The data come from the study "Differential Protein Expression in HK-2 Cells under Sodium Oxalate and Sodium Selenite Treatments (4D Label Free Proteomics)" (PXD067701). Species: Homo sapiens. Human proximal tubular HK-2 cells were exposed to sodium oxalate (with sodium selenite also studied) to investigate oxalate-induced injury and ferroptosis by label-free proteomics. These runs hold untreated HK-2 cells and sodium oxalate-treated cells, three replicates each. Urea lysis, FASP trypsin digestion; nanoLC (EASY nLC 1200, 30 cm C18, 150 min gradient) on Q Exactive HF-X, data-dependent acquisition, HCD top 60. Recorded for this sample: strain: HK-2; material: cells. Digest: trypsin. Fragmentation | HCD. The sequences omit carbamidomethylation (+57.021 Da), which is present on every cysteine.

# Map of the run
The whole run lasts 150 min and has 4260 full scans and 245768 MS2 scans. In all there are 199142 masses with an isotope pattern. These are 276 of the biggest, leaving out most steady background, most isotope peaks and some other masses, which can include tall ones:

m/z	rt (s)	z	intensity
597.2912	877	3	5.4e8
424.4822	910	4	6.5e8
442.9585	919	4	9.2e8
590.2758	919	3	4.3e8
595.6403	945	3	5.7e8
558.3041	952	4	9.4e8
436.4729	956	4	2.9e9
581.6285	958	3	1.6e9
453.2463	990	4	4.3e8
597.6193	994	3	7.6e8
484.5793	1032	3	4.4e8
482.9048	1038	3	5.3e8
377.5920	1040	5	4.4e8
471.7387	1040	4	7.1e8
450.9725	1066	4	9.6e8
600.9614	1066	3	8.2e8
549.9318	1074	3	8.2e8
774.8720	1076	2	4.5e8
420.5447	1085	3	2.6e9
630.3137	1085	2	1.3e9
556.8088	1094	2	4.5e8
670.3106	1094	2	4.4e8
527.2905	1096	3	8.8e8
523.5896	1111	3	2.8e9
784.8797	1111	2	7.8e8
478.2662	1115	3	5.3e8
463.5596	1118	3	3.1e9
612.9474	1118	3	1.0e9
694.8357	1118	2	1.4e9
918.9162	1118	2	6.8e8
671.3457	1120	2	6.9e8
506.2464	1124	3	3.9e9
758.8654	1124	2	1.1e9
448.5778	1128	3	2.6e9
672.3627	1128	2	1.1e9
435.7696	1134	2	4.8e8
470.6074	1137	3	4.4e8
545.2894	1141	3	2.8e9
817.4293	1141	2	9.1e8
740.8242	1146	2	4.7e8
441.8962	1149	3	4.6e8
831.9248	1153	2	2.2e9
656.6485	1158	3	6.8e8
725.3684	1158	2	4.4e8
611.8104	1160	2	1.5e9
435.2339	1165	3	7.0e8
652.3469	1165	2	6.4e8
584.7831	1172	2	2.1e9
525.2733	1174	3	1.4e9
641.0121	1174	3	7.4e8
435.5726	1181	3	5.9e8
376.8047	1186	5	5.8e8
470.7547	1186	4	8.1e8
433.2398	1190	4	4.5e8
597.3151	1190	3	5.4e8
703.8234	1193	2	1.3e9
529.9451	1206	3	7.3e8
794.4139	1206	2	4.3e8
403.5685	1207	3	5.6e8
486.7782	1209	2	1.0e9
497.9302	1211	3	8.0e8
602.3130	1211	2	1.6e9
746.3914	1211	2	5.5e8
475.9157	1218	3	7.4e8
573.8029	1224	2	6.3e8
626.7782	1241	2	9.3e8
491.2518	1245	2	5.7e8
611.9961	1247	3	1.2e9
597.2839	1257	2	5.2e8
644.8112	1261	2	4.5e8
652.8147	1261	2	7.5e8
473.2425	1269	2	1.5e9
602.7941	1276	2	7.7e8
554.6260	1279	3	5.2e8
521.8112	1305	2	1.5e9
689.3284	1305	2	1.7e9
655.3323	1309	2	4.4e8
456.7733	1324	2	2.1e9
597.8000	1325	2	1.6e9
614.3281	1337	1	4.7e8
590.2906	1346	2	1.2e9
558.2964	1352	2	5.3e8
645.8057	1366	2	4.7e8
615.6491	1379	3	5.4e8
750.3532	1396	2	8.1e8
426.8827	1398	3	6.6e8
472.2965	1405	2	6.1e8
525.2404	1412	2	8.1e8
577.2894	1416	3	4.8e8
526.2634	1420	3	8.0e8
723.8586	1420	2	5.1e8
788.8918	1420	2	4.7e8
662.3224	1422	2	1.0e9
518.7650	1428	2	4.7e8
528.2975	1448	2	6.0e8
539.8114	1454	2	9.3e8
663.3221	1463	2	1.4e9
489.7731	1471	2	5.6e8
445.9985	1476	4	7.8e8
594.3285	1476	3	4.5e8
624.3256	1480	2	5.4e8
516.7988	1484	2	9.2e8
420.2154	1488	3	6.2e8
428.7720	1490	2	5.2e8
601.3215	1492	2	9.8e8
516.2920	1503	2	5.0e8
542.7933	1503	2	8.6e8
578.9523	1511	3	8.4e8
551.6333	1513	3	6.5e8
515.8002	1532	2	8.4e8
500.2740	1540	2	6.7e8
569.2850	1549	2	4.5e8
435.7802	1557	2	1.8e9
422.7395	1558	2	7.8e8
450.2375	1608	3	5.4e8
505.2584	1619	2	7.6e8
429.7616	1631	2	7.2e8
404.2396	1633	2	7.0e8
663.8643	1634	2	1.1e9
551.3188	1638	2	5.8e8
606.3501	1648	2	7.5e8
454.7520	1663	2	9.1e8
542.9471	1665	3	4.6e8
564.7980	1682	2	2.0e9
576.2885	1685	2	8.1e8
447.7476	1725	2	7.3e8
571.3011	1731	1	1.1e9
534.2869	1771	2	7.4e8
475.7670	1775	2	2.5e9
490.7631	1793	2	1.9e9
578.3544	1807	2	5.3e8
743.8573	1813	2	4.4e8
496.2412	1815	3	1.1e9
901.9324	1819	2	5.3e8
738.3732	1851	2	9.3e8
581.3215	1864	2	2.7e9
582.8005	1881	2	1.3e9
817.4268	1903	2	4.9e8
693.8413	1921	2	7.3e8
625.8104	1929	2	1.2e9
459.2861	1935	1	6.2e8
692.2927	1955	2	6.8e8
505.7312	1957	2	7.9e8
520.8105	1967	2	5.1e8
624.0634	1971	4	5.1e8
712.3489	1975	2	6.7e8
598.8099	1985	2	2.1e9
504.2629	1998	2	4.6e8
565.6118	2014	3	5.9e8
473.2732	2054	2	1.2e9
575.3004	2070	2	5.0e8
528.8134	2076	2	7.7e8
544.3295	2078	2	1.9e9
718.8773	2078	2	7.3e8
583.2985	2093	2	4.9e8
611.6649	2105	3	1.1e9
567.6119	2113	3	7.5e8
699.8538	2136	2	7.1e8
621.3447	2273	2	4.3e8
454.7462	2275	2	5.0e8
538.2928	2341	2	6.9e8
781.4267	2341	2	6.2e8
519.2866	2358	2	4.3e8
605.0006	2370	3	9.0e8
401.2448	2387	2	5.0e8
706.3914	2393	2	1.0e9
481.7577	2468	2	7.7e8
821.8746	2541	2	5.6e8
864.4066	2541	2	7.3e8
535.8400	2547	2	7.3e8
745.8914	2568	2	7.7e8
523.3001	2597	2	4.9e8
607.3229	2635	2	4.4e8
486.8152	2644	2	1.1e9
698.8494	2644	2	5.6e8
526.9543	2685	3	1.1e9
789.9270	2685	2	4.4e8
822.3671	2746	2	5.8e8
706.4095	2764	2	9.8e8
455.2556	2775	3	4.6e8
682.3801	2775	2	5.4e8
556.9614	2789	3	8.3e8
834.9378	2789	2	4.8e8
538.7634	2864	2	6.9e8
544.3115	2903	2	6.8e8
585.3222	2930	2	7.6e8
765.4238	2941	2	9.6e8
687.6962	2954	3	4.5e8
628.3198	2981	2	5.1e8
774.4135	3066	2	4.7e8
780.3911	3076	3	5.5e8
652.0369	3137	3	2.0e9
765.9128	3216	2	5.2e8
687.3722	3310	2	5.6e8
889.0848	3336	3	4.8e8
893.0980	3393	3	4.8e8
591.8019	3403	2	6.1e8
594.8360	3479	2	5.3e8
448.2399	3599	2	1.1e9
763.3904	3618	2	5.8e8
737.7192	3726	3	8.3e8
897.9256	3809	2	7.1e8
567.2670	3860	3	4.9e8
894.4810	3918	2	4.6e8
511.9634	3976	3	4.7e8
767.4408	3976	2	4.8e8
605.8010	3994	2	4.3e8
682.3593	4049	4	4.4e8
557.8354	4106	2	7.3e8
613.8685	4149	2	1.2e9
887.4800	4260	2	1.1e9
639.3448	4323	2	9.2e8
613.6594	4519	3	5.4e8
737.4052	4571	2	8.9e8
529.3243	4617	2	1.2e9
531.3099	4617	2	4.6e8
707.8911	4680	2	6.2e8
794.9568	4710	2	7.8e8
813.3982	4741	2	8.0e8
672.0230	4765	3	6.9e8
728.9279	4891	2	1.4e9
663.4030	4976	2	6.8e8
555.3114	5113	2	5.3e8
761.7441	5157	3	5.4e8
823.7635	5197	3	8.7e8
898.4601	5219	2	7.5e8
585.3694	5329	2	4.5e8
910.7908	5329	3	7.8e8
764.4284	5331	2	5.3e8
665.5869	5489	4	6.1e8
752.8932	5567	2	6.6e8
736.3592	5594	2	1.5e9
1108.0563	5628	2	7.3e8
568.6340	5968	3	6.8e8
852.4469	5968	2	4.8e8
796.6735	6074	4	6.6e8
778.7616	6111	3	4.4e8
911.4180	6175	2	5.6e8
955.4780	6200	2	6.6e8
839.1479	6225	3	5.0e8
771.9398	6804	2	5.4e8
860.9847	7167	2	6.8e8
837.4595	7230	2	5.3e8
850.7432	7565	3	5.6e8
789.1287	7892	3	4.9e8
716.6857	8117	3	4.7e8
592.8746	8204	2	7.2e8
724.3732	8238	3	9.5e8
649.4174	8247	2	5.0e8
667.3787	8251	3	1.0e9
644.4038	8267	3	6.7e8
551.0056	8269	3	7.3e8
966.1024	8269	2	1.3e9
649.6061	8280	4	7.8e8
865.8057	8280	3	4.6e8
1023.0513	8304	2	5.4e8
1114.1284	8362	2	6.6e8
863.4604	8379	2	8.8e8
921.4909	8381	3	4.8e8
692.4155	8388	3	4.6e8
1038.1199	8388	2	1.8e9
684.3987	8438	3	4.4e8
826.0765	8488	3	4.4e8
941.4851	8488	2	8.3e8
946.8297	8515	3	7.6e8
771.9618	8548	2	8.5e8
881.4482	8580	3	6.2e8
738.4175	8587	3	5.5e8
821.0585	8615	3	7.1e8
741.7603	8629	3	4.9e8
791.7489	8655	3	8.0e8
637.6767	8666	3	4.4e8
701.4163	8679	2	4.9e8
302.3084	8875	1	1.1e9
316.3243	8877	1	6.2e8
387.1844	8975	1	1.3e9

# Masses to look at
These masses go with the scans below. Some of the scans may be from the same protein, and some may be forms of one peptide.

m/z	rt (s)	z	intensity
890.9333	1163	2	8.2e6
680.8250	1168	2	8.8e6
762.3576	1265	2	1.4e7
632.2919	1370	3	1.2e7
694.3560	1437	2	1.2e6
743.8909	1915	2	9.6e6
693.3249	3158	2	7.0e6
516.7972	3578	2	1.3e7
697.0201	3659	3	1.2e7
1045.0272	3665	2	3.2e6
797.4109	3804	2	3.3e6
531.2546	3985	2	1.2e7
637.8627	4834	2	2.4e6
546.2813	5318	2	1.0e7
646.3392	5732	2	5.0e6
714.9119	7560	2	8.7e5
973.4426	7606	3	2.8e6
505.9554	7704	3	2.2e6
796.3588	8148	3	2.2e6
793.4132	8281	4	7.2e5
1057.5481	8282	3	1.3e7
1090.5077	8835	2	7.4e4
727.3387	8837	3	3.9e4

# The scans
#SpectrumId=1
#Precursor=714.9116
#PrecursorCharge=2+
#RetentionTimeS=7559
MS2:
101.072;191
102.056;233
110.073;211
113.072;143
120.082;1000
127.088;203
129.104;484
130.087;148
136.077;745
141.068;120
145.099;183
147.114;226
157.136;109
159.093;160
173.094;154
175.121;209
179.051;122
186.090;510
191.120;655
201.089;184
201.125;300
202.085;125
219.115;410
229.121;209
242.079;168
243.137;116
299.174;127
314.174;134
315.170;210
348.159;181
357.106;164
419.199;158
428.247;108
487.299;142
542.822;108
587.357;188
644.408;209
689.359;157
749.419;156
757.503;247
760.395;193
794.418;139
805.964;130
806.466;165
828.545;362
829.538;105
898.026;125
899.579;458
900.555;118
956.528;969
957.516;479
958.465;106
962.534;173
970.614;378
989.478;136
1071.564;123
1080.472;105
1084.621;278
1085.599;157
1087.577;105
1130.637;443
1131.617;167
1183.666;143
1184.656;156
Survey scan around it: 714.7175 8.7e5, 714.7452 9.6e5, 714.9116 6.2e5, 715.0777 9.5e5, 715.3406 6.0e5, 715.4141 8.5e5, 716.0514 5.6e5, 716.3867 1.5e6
Best match: ANLCAAALAAILTR (almost certain, 99%)
What each peak is: y1 = 175.121; b2 = 186.090; b3 = 299.174; y7 = 757.503; y8 = 828.545; y9 = 899.579; y10 = 970.614; y11 = 1130.637

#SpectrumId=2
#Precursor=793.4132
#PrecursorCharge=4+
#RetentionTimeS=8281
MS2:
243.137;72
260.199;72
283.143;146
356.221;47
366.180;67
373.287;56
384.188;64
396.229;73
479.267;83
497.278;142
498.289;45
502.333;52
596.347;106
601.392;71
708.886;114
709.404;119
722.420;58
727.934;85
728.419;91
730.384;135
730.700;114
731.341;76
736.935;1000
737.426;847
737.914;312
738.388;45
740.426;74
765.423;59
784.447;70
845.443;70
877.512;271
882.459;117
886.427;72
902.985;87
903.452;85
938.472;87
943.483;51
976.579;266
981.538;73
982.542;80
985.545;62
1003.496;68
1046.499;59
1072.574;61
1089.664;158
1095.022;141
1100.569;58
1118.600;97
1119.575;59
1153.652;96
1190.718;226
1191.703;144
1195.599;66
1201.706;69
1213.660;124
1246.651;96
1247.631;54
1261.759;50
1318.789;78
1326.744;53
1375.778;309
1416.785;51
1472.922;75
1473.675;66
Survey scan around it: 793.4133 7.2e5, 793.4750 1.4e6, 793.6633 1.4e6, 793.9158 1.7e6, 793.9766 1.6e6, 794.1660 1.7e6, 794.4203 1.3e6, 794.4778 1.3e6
Best match: EILVDLGLEPSEADCIAVQHVCTIVSFR (highly likely, 90%)
What each peak is: b2 = 243.137; b3 = 356.221; y12++ = 708.886; y6 = 722.420; b7 = 740.426; y13++ = 765.423; y14++ = 845.443; y7 = 882.459; y16++ = 938.472; y8 = 981.538; b9 = 982.542; y18++ = 1046.499; y19++ = 1095.022; y9-H2O = 1100.569; y9 = 1118.600; y10 = 1246.651
Looks chimeric with: IPGGATLVFEVELLK [z=2] - y2 = 260.199; y3 = 373.287; b5 = 396.229; b6 = 497.278; y7 = 877.512; y8 = 976.579; b10 = 985.545; y9 = 1089.664; y10 = 1190.718; b12 = 1213.660; y11 = 1261.759; b13 = 1326.744

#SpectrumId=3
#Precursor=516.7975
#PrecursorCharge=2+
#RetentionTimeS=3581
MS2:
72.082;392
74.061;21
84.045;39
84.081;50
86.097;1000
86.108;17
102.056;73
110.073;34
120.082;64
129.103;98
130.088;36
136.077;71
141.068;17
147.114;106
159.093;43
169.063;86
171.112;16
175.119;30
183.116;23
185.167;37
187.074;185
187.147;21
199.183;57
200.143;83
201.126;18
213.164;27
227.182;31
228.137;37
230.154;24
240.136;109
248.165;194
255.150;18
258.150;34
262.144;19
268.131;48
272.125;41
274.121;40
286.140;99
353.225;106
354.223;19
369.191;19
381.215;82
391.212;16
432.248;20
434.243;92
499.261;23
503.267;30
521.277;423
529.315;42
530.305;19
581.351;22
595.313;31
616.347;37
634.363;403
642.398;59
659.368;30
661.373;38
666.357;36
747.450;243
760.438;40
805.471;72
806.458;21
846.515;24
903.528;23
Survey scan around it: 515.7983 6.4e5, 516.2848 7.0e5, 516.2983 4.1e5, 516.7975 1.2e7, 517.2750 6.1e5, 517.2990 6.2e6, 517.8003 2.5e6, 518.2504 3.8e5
Best match: EGVLLSWTK (almost certain, 99%)
What each peak is: Imm-V = 72.082; Imm-T = 74.061; Imm-E-H2O = 84.045; Imm-K-NH3 = 84.081; Imm-L/I = 86.097; a1 = 102.056; y1-H2O = 129.103; y1-NH3 = 130.088; y1 = 147.114; Imm-W = 159.093; b2-H2O = 169.063; int(LS-H2O) = 183.116; int(VL-CO) = 185.167; b2 = 187.074; int(LS) = 201.126; int(VL) = 213.164; y2-H2O = 230.154; y2 = 248.165; a3 = 258.150; b3-H2O = 268.131; int(SW) = 274.121; b3 = 286.140; b4-H2O = 381.215; y3 = 434.243; y4-H2O = 503.267; y4 = 521.277; y5-H2O = 616.347; y5 = 634.363; y6 = 747.450; y7 = 846.515; y8 = 903.528

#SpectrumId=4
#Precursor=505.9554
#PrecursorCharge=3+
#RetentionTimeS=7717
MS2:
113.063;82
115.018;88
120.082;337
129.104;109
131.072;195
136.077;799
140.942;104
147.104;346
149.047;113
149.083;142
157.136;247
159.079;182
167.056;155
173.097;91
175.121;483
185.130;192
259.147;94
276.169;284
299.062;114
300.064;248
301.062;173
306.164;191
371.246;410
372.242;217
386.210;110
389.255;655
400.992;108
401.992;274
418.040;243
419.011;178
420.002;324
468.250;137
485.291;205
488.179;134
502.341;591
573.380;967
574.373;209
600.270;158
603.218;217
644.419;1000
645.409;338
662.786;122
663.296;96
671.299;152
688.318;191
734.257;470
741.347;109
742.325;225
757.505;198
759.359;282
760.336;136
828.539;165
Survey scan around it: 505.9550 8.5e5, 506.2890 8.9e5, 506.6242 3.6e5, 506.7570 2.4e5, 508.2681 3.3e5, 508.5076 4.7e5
Compared with scan 1, the neutral mass is about 87.04 Da heavier. The peaks in common include that scan's y1, y7 and y8. Moved by the same mass: that scan's b3 to 386.210 (b4 here).
Best match: SANLCAAALAAILTR (almost certain, 99%)
What each peak is: int(AL-CO) = 157.136; b2 = 159.079; y1 = 175.121; int(AL) = 185.130; y2-NH3 = 259.147; y2 = 276.169; y3-H2O = 371.246; b4 = 386.210; y3 = 389.255; y4 = 502.341; y5 = 573.380; y6 = 644.419; b7-NH3 = 671.299; b7 = 688.318; b8-H2O = 741.347; b8-NH3 = 742.325; y7 = 757.505; b8 = 759.359; y8 = 828.539

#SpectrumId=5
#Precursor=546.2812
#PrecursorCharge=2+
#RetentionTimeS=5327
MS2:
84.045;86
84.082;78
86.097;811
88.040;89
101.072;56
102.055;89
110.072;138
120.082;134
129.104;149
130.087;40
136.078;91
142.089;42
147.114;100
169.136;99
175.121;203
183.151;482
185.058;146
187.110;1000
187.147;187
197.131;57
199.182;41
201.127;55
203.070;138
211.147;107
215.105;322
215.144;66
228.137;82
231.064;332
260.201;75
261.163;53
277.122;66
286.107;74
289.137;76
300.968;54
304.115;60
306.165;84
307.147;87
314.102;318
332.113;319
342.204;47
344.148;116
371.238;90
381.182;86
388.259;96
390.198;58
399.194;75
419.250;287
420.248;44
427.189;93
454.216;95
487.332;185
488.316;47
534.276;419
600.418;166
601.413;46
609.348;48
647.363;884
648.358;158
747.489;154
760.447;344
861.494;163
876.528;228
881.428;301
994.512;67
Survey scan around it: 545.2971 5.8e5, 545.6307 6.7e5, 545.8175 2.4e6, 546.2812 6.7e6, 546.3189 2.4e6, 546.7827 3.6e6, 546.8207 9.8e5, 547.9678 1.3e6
Best match: DDTLLDIMR (almost certain, 99%)
What each peak is: Imm-L/I = 86.097; a1 = 88.040; y1 = 175.121; a2 = 203.070; b2 = 231.064; y2-NH3 = 289.137; a3 = 304.115; y2 = 306.165; b3-H2O = 314.102; b3 = 332.113; int(LLD) = 342.204; y3 = 419.250; b4-H2O = 427.189; y4 = 534.276; y5 = 647.363; y6 = 760.447; y7 = 861.494

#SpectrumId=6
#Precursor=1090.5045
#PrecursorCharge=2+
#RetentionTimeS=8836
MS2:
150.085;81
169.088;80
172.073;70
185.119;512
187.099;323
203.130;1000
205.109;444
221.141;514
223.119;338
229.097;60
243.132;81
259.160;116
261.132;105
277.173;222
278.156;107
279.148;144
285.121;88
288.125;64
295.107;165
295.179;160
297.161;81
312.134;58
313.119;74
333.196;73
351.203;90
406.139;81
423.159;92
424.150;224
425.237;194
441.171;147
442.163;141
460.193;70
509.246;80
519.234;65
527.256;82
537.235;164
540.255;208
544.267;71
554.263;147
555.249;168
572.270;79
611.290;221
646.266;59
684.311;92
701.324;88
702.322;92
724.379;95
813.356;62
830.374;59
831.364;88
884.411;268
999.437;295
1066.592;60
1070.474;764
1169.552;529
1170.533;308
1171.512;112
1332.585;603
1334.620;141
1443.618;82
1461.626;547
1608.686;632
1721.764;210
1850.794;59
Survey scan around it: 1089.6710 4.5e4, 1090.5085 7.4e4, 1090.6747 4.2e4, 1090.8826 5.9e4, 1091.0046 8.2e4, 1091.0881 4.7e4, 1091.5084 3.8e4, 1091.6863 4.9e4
Best match: GNGTELFEYVADCLADFMK (almost certain, 99%)
What each peak is: b2 = 172.073; b3 = 229.097; y2-NH3 = 261.132; y2 = 278.156; b4-H2O = 312.134; b4-NH3 = 313.119; b5-H2O = 441.171; b5-NH3 = 442.163; int(ADCL) = 460.193; y4 = 540.255; b6-H2O = 554.263; b6-NH3 = 555.249; b6 = 572.270; y5 = 611.290; b7-H2O = 701.324; b7-NH3 = 702.322; y6 = 724.379; b8-H2O = 830.374; b8-NH3 = 831.364; y7 = 884.411; y8 = 999.437; y9 = 1070.474; y10 = 1169.552; y11 = 1332.585; y12-H2O = 1443.618; y12 = 1461.626

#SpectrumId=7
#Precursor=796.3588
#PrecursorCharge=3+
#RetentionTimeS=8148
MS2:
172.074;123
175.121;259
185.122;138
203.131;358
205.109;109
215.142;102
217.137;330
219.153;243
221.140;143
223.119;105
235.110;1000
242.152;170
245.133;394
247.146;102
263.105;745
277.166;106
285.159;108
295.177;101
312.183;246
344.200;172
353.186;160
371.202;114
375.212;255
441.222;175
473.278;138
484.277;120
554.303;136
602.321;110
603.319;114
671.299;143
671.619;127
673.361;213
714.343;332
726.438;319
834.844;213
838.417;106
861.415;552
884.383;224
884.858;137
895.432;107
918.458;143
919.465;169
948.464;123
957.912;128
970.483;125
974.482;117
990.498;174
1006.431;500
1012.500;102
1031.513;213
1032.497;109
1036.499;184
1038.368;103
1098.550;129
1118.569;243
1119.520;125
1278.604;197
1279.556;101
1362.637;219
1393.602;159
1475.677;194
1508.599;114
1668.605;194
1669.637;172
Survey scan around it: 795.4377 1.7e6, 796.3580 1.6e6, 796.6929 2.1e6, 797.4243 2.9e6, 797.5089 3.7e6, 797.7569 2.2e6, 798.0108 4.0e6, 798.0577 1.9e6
Best match: DFLPFVCDDCSGIFCLEHR (almost certain, 99%)
What each peak is: y1 = 175.121; a2 = 235.110; b2 = 263.105; y2 = 312.183; int(PFV) = 344.200; y3 = 441.222; y4 = 554.303; y5 = 714.343; y13++ = 834.844; y6 = 861.415; y14++ = 884.383; y15++ = 957.912; y7 = 974.482; y16++ = 1006.431; y8 = 1031.513; y9 = 1118.569; y10 = 1278.604; y11 = 1393.602; y12 = 1508.599

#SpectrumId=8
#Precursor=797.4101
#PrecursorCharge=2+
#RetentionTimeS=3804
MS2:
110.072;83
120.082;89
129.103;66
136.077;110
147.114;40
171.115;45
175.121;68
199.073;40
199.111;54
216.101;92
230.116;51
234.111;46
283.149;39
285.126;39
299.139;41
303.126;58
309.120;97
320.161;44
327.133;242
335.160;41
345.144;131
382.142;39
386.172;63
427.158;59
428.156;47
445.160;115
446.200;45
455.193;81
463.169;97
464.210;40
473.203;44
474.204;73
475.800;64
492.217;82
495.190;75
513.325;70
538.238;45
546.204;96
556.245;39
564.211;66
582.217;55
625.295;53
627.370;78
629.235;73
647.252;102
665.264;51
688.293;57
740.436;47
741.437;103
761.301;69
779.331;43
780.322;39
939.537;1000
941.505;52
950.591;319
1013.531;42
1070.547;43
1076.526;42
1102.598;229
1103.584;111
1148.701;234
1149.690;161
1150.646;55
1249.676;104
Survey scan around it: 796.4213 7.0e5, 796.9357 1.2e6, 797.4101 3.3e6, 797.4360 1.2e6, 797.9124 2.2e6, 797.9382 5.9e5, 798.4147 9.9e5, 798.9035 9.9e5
Best match: ESQFYPTPNEIIR (highly likely, 90%)
What each peak is: Imm-F = 120.082; Imm-Y = 136.077; y1 = 175.121; b2-H2O = 199.073; b3-H2O = 327.133; b3 = 345.144; b4-H2O = 474.204; b4 = 492.217; y6 = 741.437; y8 = 939.537; y9 = 1102.598; y10 = 1249.676

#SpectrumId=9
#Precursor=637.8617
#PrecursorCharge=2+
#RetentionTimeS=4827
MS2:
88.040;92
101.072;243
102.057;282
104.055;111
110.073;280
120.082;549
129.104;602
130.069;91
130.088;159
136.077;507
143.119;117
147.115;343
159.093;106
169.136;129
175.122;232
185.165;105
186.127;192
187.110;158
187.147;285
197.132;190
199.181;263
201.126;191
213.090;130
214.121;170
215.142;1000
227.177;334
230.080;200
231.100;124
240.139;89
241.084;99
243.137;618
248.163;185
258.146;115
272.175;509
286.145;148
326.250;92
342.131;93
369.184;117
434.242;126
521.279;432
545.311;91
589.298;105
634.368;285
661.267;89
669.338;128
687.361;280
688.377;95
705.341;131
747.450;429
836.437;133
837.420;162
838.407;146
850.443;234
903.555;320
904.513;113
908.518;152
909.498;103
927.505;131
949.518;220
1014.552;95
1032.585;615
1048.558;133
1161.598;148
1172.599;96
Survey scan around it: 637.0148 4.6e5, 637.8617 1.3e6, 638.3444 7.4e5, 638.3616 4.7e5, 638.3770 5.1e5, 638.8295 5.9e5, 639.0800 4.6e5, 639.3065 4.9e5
Compared with scan 3, the neutral mass is about 242.13 Da heavier. The peaks in common include scan 3's y1, y2, y3, y4, y5 and y6.
Best match: LEEGVLLSWTK (almost certain, 99%)
What each peak is: Imm-E = 102.057; y1-H2O = 129.104; y1-NH3 = 130.088; y1 = 147.115; Imm-W = 159.093; a2 = 215.142; b2 = 243.137; y2 = 248.163; int(EGV) = 286.145; int(VLL) = 326.250; y3 = 434.242; y4 = 521.279; y5 = 634.368; y6 = 747.450; y9 = 1032.585

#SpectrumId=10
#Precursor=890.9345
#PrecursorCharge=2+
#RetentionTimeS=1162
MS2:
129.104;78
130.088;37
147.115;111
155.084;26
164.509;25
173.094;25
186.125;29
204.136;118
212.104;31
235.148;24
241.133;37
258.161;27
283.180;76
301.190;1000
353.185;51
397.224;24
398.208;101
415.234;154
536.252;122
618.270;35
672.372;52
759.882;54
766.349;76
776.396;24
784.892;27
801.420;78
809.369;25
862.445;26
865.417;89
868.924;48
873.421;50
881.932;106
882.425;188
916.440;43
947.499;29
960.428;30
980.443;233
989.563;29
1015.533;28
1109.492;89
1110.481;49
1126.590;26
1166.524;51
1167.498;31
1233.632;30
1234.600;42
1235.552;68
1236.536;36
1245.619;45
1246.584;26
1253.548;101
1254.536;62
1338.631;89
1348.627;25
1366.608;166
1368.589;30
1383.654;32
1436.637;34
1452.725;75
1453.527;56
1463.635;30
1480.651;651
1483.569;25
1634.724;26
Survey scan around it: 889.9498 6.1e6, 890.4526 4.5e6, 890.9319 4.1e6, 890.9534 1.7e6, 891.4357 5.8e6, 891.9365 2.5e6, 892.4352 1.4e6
Best match: TRYDTEVDEGSLNPGK (almost certain, 99%)
What each peak is: y1-H2O = 129.104; y1-NH3 = 130.088; y1 = 147.115; int(PG) = 155.084; y2-H2O = 186.125; y2 = 204.136; int(NP) = 212.104; b2-NH3 = 241.133; b2 = 258.161; y3-H2O = 283.180; y3 = 301.190; y4-H2O = 397.224; y4-NH3 = 398.208; y4 = 415.234; b4 = 536.252; b11-H2O++ = 618.270; y7 = 672.372; b6 = 766.349; y8 = 801.420; b15-NH3++ = 809.369; b7 = 865.417; precursor-H2O++ = 881.932; precursor-NH3++ = 882.425; y9 = 916.440; b8 = 980.443; y10 = 1015.533; b9 = 1109.492; b10 = 1166.524; b11-H2O = 1235.552; b11-NH3 = 1236.536; y12 = 1245.619; b11 = 1253.548; a12 = 1338.631; b12-H2O = 1348.627; b12 = 1366.608; b13-NH3 = 1463.635; b13 = 1480.651; b15 = 1634.724

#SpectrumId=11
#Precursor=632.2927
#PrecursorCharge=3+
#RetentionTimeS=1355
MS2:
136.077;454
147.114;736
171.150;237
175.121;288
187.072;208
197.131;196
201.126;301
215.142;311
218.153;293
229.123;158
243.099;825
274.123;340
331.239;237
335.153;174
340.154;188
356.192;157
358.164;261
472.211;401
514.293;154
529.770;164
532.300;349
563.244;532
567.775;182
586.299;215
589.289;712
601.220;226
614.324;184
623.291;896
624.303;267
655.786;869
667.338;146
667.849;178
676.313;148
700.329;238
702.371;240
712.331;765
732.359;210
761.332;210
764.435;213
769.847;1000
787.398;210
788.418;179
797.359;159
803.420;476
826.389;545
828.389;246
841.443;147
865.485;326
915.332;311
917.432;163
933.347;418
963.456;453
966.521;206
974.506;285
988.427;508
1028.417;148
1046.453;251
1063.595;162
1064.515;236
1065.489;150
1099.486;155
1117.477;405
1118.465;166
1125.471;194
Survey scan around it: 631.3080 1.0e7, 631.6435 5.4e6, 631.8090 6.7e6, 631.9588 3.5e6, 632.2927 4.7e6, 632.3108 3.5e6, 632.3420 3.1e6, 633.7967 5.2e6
Best match: [+43.0058]-AELDIGQHCQVEHCR (highly likely, 85%)
What each peak is: y1 = 175.121; y2 = 335.153; int(ELD-H2O) = 340.154; int(ELD) = 358.164; b4 = 472.211; y8++ = 563.244; b6-H2O = 624.303; y10++ = 655.786; y5 = 700.329; b12++ = 712.331; y12-NH3++ = 761.332; y12++ = 769.847; y13++ = 826.389; y6 = 828.389; y7 = 988.427; y8 = 1125.471

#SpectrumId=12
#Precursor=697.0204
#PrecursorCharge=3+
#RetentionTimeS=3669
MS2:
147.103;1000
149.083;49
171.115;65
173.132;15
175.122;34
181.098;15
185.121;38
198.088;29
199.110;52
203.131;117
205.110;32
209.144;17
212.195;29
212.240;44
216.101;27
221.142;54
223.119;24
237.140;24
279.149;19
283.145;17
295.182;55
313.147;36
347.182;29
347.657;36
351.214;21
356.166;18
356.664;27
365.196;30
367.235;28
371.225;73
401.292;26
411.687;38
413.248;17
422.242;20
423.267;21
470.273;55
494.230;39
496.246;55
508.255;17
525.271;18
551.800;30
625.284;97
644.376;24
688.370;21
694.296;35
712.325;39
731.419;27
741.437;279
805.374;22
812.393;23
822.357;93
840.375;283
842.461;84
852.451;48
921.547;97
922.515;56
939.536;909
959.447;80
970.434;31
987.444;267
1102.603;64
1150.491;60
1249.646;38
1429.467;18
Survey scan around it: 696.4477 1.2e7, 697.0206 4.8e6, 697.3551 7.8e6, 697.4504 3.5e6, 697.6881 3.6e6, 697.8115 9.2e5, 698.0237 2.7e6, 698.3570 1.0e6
Relative to scan 8, this peptide measures about 495.23 Da heavier. Shared peaks include that scan's y1, y6, y8 and y9. Moved by the same mass: that scan's b3 to 840.375 (b7 here), b4 to 987.444 (b8 here).
Best match: HVQMESQFYPTPNEIIR (almost certain, 99%)
What each peak is: int(PT-CO) = 171.115; y1 = 175.122; int(PT-H2O) = 181.098; int(SQ-H2O) = 198.088; int(PT) = 199.110; a2 = 209.144; int(SQ) = 216.101; b2 = 237.140; b5++ = 313.147; b3-H2O = 347.182; b6-H2O++ = 347.657; b6++ = 356.664; b3 = 365.196; y6++ = 371.225; y3 = 401.292; b7-H2O++ = 411.687; y8++ = 470.273; b8++ = 494.230; b4 = 496.246; y9++ = 551.800; b5 = 625.284; y5 = 644.376; b6-H2O = 694.296; b6 = 712.325; y6 = 741.437; b7-H2O = 822.357; b7 = 840.375; y8-NH3 = 922.515; y8 = 939.536; a8 = 959.447; b8-NH3 = 970.434; b8 = 987.444; y9 = 1102.603; b9 = 1150.491; y10 = 1249.646

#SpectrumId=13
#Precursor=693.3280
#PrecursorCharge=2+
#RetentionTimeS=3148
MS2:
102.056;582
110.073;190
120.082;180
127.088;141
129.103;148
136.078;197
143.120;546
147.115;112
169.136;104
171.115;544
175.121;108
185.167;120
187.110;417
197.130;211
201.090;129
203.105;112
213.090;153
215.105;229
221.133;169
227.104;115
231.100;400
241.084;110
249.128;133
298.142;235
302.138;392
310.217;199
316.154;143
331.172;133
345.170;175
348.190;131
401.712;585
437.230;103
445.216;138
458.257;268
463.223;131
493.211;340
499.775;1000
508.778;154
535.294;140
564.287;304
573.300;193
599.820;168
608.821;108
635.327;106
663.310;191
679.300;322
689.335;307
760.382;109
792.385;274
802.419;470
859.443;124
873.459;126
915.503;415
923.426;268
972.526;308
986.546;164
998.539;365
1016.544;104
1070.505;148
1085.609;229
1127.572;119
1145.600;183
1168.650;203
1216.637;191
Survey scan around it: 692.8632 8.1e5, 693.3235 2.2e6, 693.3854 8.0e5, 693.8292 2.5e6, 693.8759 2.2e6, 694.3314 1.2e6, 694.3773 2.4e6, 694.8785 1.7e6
Best match: DVTFMLSEDGSGK (almost certain, 99%)
What each peak is: Imm-E = 102.056; Imm-F = 120.082; y1-H2O = 129.103; y1 = 147.115; a2 = 187.110; b2 = 215.105; b3-H2O = 298.142; b3 = 316.154; y4 = 348.190; b4-H2O = 445.216; b4 = 463.223; y7 = 679.300; b6-H2O = 689.335; y8 = 792.385; b8 = 923.426; y10 = 1070.505

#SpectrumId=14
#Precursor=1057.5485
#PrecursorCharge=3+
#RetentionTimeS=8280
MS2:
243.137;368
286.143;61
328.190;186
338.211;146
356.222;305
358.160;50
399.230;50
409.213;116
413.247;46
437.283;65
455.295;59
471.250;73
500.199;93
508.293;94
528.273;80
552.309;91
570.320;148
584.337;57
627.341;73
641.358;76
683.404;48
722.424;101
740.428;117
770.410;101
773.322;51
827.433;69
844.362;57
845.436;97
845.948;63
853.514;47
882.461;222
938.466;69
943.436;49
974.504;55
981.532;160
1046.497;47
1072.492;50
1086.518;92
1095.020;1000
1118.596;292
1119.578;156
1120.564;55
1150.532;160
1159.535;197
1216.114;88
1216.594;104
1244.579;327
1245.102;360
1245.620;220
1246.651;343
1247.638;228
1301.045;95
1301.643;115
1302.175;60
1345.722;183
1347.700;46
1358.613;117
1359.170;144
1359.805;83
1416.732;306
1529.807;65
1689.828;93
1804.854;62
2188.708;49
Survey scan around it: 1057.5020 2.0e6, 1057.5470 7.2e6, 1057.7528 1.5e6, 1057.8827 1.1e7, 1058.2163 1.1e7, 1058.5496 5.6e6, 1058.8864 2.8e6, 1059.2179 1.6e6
The same neutral mass as scan 2, at another charge and at about the same time. Shared peaks include scan 2's y7, y8, y9, y10, y14++, y16++, y18++ and y19++.
Best match: EILVDLGLEPSEADCIAVQHVCTIVSFR (almost certain, 99%)
What each peak is: b2 = 243.137; int(DLG) = 286.143; int(LVD) = 328.190; b3-H2O = 338.211; b3 = 356.222; int(DLGL) = 399.230; y3 = 409.213; int(LGLE) = 413.247; b4-H2O = 437.283; b4 = 455.295; y4 = 508.293; b5-H2O = 552.309; b5 = 570.320; b6 = 683.404; y6 = 722.424; b7 = 740.428; y14++ = 845.436; b8 = 853.514; y7 = 882.461; y16++ = 938.466; y8 = 981.532; y18++ = 1046.497; b20-H2O++ = 1086.518; y19++ = 1095.020; y9 = 1118.596; y20-H2O++ = 1150.532; y20++ = 1159.535; y21++ = 1216.114; b22-NH3++ = 1216.594; y22++ = 1244.579; y10 = 1246.651; y11 = 1345.722; y12 = 1416.732; y13 = 1529.807; y14 = 1689.828; y15 = 1804.854

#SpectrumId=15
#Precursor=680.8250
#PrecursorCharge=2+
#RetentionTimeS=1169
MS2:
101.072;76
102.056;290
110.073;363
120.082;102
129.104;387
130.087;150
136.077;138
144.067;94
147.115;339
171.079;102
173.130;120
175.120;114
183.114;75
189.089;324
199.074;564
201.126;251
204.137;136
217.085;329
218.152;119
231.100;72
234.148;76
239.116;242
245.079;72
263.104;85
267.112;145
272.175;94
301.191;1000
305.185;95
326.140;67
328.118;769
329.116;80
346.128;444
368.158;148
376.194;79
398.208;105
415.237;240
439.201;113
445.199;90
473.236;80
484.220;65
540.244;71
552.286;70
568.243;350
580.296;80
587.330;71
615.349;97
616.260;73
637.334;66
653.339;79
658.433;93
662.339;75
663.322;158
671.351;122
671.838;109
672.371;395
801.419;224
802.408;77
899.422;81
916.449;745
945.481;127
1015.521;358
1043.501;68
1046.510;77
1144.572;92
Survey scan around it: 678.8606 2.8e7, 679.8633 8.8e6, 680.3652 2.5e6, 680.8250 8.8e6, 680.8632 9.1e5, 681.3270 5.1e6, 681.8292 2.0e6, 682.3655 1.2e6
Against scan 10, the neutral mass is about 420.22 Da lighter. Shared peaks include scan 10's y1, y2, y3, y4, y7, y8, y9 and y10. Moved by the same mass: scan 10's b6 to 346.128 (b3 here), b7 to 445.199 (b4 here).
Best match: DTEVDEGSLNPGK (almost certain, 99%)
What each peak is: Imm-E = 102.056; y1-H2O = 129.104; y1-NH3 = 130.087; y1 = 147.115; int(SL-CO) = 173.130; int(SL-H2O) = 183.114; a2 = 189.089; b2-H2O = 199.074; int(SL) = 201.126; y2 = 204.137; b2 = 217.085; int(TE) = 231.100; int(DE) = 245.079; y3 = 301.191; b3-H2O = 328.118; b3 = 346.128; y4-NH3 = 398.208; y4 = 415.237; b4 = 445.199; y6 = 615.349; y7 = 672.371; y8 = 801.419; y9-NH3 = 899.422; y9 = 916.449; y10 = 1015.521; y11 = 1144.572

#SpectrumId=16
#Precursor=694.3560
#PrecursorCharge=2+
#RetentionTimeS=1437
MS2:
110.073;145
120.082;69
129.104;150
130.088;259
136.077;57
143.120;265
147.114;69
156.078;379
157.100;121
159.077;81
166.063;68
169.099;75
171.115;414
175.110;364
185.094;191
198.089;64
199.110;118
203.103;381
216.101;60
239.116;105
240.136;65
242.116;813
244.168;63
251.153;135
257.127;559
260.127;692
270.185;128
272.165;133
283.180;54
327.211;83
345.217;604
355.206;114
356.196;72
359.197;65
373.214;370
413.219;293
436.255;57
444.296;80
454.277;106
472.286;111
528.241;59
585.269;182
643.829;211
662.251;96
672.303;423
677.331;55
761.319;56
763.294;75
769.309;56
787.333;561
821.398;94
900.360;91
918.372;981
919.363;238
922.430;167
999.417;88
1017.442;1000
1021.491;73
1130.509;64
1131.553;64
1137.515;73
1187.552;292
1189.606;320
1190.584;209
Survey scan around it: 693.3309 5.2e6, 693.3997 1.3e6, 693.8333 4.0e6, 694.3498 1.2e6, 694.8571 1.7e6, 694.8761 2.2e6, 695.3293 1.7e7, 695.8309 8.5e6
Best match: TPPAVTGSPEFER (about even, 60%)
What each peak is: Imm-F = 120.082; a2 = 171.115; b2 = 199.110; y12++ = 643.829; y5 = 677.331; y7 = 821.398; y8 = 922.430; y9 = 1021.491; y11 = 1189.606

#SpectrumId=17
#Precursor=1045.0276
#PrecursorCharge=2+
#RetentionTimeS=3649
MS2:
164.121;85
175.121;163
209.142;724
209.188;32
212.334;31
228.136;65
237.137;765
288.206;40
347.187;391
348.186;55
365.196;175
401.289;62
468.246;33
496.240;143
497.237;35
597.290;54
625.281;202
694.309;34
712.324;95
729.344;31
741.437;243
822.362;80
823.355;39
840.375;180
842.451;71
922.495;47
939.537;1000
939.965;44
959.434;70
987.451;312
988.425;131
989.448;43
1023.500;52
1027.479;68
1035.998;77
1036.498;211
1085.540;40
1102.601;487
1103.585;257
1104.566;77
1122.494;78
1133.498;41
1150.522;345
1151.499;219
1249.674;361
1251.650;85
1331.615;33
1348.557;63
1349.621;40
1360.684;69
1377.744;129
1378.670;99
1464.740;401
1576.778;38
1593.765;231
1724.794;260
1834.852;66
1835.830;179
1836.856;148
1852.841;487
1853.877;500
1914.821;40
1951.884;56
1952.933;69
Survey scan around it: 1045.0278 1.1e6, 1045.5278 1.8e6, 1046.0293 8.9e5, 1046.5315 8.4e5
The same neutral mass as scan 12, at another charge and at about the same time. Recurring here: scan 12's b7, b8, y1, y3, y6, y8, y9 and y10.
Best match: HVQMESQFYPTPNEIIR (almost certain, 99%)
What each peak is: y1 = 175.121; a2 = 209.142; int(VQ) = 228.136; b2 = 237.137; y2 = 288.206; b3-H2O = 347.187; b3 = 365.196; y3 = 401.289; a4 = 468.246; b4 = 496.240; a5 = 597.290; b5 = 625.281; b6-H2O = 694.309; b6 = 712.324; y6 = 741.437; b7-H2O = 822.362; b7-NH3 = 823.355; b7 = 840.375; y8-NH3 = 922.495; y8 = 939.537; b8 = 987.451; precursor-H2O++ = 1035.998; precursor-NH3++ = 1036.498; y9 = 1102.601; b9-NH3 = 1133.498; b9 = 1150.522; y10 = 1249.674; y11-NH3 = 1360.684; y11 = 1377.744; y12 = 1464.740; y13-NH3 = 1576.778

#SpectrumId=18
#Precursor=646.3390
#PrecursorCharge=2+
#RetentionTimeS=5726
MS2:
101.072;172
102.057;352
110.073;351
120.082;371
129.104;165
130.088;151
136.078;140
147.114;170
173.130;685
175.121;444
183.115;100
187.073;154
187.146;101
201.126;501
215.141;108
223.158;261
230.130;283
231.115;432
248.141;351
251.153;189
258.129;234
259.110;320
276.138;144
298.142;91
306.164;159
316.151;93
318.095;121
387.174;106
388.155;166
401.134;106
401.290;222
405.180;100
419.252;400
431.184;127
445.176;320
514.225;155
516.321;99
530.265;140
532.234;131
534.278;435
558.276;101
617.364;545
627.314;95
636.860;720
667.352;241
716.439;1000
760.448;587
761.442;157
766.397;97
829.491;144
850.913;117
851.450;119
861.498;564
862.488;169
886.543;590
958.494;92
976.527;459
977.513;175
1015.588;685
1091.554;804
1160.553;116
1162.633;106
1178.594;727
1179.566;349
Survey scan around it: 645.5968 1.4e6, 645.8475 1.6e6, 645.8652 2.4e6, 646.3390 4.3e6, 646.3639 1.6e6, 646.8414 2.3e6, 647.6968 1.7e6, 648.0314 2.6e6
Compared with scan 5, this peptide measures about 200.12 Da heavier. Shared peaks include scan 5's y1, y2, y3, y4, y6 and y7. Moved by the same mass: scan 5's b2 to 431.184 (b4 here), b3 to 532.234 (b5 here).
Best match: LSDDTLLDIMR (almost certain, 99%)
What each peak is: a2 = 173.130; y1 = 175.121; b2-H2O = 183.115; b2 = 201.126; b3-H2O = 298.142; y2 = 306.164; b3 = 316.151; int(SDD) = 318.095; y3 = 419.252; b4 = 431.184; b5-H2O = 514.225; b5 = 532.234; y4 = 534.278; b6-H2O = 627.314; y6 = 760.448; y7 = 861.498; y8 = 976.527; y9 = 1091.554; y10 = 1178.594

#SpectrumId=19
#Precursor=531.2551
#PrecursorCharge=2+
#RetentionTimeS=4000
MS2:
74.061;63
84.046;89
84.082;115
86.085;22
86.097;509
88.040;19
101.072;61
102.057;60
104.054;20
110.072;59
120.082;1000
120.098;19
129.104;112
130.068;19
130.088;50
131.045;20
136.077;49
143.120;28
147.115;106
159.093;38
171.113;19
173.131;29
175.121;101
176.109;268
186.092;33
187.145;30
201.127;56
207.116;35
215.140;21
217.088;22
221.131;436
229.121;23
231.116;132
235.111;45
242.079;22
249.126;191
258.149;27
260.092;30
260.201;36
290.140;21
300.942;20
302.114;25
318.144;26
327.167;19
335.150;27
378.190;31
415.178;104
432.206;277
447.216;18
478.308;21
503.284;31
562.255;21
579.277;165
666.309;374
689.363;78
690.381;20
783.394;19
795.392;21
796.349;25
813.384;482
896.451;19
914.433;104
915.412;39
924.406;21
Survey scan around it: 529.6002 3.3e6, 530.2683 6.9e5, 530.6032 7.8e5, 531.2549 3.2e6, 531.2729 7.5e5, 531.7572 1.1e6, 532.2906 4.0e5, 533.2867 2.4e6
Best match: FTFSFPCR (almost certain, 99%)
What each peak is: Imm-T = 74.061; Imm-F = 120.082; y1 = 175.121; int(FS-CO) = 207.116; a2 = 221.131; b2-H2O = 231.116; int(FS) = 235.111; b2 = 249.126; y4++ = 290.140; y2 = 335.150; b3-H2O = 378.190; y3-NH3 = 415.178; y3 = 432.206; y4-NH3 = 562.255; y4 = 579.277; y5 = 666.309; y6-NH3 = 796.349; y6 = 813.384; y7 = 914.433

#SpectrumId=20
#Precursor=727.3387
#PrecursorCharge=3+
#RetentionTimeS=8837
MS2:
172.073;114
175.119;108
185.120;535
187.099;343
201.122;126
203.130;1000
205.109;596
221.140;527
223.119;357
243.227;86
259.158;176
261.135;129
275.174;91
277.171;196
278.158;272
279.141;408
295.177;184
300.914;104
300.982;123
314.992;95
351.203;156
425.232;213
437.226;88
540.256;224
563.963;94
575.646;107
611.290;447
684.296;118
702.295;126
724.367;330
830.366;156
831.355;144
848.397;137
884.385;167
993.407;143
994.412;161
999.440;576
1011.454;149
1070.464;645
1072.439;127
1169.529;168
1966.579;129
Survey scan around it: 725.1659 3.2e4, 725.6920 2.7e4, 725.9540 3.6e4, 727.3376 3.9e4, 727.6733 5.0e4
Same neutral mass as scan 6, at another charge and at about the same time. Recurring here: that scan's b2, y2, y4, y5, y6, y8, y9 and y10.
Best match: GNGTELFEYVADCLADFMK (almost certain, 99%)
What each peak is: b2 = 172.073; y2 = 278.158; y3 = 425.232; y4 = 540.256; y5 = 611.290; b7-NH3 = 702.295; y6 = 724.367; b8-H2O = 830.366; b8-NH3 = 831.355; b8 = 848.397; y7 = 884.385; b9-NH3 = 994.412; y8 = 999.440; b9 = 1011.454; y9 = 1070.464; y10 = 1169.529

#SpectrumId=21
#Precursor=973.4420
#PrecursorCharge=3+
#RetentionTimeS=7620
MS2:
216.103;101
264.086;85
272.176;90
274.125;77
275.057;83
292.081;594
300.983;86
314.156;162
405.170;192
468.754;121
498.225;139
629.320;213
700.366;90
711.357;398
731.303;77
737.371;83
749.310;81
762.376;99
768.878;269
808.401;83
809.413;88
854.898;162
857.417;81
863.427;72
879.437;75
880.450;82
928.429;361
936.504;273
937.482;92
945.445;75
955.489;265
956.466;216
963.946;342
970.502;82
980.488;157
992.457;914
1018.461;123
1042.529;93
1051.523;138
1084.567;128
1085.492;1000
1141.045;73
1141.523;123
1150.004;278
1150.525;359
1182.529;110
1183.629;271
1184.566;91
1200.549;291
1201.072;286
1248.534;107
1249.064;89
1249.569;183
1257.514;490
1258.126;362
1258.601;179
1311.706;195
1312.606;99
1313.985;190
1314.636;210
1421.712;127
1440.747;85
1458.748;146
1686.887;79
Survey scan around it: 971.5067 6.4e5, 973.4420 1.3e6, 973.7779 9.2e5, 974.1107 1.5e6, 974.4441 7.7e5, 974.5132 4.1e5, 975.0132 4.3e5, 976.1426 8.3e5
Best match: MCINTEWGAFGDDGALEDIRTEFDR (almost certain, 99%)
What each peak is: a2 = 264.086; int(CI) = 274.125; b2 = 292.081; b3 = 405.170; y7++ = 468.754; y12++ = 711.357; b6-H2O = 731.303; b6 = 749.310; y13++ = 768.878; y15++ = 854.898; y16++ = 928.429; y7 = 936.504; y17++ = 963.946; y18++ = 992.457; y8 = 1051.523; y19++ = 1085.492; y20-NH3++ = 1141.523; y20++ = 1150.004; y21++ = 1200.549; y22-H2O++ = 1248.534; y22-NH3++ = 1249.064; y22-NH3++ iso1 = 1249.569; y12 = 1421.712

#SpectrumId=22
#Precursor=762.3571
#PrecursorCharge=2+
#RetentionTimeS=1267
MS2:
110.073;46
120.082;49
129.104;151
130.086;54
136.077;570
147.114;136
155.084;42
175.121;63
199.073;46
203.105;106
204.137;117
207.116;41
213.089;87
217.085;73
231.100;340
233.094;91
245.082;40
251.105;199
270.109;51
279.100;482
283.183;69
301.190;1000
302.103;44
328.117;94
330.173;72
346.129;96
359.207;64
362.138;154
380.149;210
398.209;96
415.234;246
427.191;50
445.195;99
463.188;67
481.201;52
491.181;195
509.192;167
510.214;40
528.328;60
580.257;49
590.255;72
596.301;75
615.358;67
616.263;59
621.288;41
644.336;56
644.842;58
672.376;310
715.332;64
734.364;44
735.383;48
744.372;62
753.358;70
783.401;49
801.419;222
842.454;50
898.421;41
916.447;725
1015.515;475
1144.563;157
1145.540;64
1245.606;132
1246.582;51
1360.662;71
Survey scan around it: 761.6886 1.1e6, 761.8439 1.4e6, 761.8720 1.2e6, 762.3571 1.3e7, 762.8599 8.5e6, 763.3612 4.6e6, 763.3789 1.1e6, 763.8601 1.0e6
Compared with scan 15, this peptide measures about 163.06 Da heavier. The peaks in common include scan 15's y3, y4, y6, y7, y8, y9, y10 and y11. Shifted by that mass: that scan's b2 to 380.149 (b3 here), b3 to 509.192 (b4 here).
Best match: YDTEVDEGSLNPGK (almost certain, 99%)
What each peak is: y1-H2O = 129.104; y1-NH3 = 130.086; Imm-Y = 136.077; y1 = 147.114; int(PG) = 155.084; int(DT-H2O) = 199.073; int(TE-CO) = 203.105; y2 = 204.137; int(TE-H2O) = 213.089; int(DT) = 217.085; int(TE) = 231.100; a2 = 251.105; b2 = 279.100; y3 = 301.190; int(DEG) = 302.103; int(DTE-H2O) = 328.117; int(DTE) = 346.129; b3-H2O = 362.138; b3 = 380.149; y4-NH3 = 398.209; y4 = 415.234; int(DTEV) = 445.195; a4 = 481.201; b4-H2O = 491.181; b4 = 509.192; b5-H2O = 590.255; y6 = 615.358; y7 = 672.376; y8-H2O = 783.401; y8 = 801.419; y9 = 916.447; y10 = 1015.515; y11 = 1144.563; y12 = 1245.606

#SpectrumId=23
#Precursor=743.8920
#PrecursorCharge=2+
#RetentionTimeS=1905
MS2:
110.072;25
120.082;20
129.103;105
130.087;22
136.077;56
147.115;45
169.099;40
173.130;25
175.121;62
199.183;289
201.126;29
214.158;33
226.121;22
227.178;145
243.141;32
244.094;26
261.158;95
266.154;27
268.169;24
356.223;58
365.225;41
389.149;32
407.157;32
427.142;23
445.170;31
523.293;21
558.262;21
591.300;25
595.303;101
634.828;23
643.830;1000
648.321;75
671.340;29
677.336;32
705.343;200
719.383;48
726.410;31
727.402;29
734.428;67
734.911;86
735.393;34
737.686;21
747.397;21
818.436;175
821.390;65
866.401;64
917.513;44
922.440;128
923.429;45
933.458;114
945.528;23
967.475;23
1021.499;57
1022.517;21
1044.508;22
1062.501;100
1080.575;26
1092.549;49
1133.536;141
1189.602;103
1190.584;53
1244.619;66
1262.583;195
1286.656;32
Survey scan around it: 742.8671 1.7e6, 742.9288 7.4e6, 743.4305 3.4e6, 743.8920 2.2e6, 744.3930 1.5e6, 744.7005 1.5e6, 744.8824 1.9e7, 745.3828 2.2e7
Best match: VTPPAVTGSPEFER (almost certain, 99%)
What each peak is: Imm-F = 120.082; a2 = 173.130; y1 = 175.121; b2 = 201.126; int(PPA) = 266.154; int(PAV) = 268.169; int(PPAV) = 365.225; int(PPAVTG) = 523.293; y11++ = 595.303; y12-H2O++ = 634.828; y12++ = 643.830; y5 = 677.336; y7 = 821.390; y8 = 922.440; y10 = 1092.549; y11 = 1189.602; y12 = 1286.656

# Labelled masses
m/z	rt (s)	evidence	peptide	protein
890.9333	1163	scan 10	TRYDTEVDEGSLNPGK	HKDC1
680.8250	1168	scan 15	DTEVDEGSLNPGK	HKDC1
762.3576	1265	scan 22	YDTEVDEGSLNPGK	HKDC1
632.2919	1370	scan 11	[+43.0058]-AELDIGQHCQVEHCR	ZFAND1
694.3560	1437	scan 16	TPPAVTGSPEFER (uncertain)	MGST2, if the peptide is right
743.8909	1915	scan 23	VTPPAVTGSPEFER	MGST2
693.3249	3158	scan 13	DVTFMLSEDGSGK	HKDC1
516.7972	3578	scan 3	EGVLLSWTK	HKDC1
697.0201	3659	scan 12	HVQMESQFYPTPNEIIR	HKDC1
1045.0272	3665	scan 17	HVQMESQFYPTPNEIIR	HKDC1
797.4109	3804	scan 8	ESQFYPTPNEIIR	HKDC1
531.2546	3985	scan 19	FTFSFPCR	HKDC1 (or a close relative)
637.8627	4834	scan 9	LEEGVLLSWTK	HKDC1
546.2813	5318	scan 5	DDTLLDIMR	HKDC1
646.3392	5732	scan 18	LSDDTLLDIMR	HKDC1
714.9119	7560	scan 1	ANLCAAALAAILTR	HKDC1
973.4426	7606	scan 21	MCINTEWGAFGDDGALEDIRTEFDR	HKDC1
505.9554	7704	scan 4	SANLCAAALAAILTR	HKDC1
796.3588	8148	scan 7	DFLPFVCDDCSGIFCLEHR	ZFAND1
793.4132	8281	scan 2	EILVDLGLEPSEADCIAVQHVCTIVSFR	HKDC1
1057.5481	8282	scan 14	EILVDLGLEPSEADCIAVQHVCTIVSFR	HKDC1
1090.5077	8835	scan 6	GNGTELFEYVADCLADFMK	HKDC1
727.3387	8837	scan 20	GNGTELFEYVADCLADFMK	HKDC1

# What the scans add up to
- Scans 1, 2, 3, 4, 5, 6, 8, 9, 10, 12, 13, 14, 15, 17, 18, 19, 20, 21 and 22: 16 peptides of Hexokinase HKDC1 (HKDC1, Q2TB90). These scans cover residues 31-41, 104-139, 163-173, 255-279, 354-396, 599-606, 722-737 and 886-898 of its 917 residues. 1 of the peptides could also come from a close relative.
- Scans 7 and 11: 2 peptides of AN1-type zinc finger protein 1 (ZFAND1, Q8TCF1). These scans cover residues 2-16 and 19-37 of its 268 residues.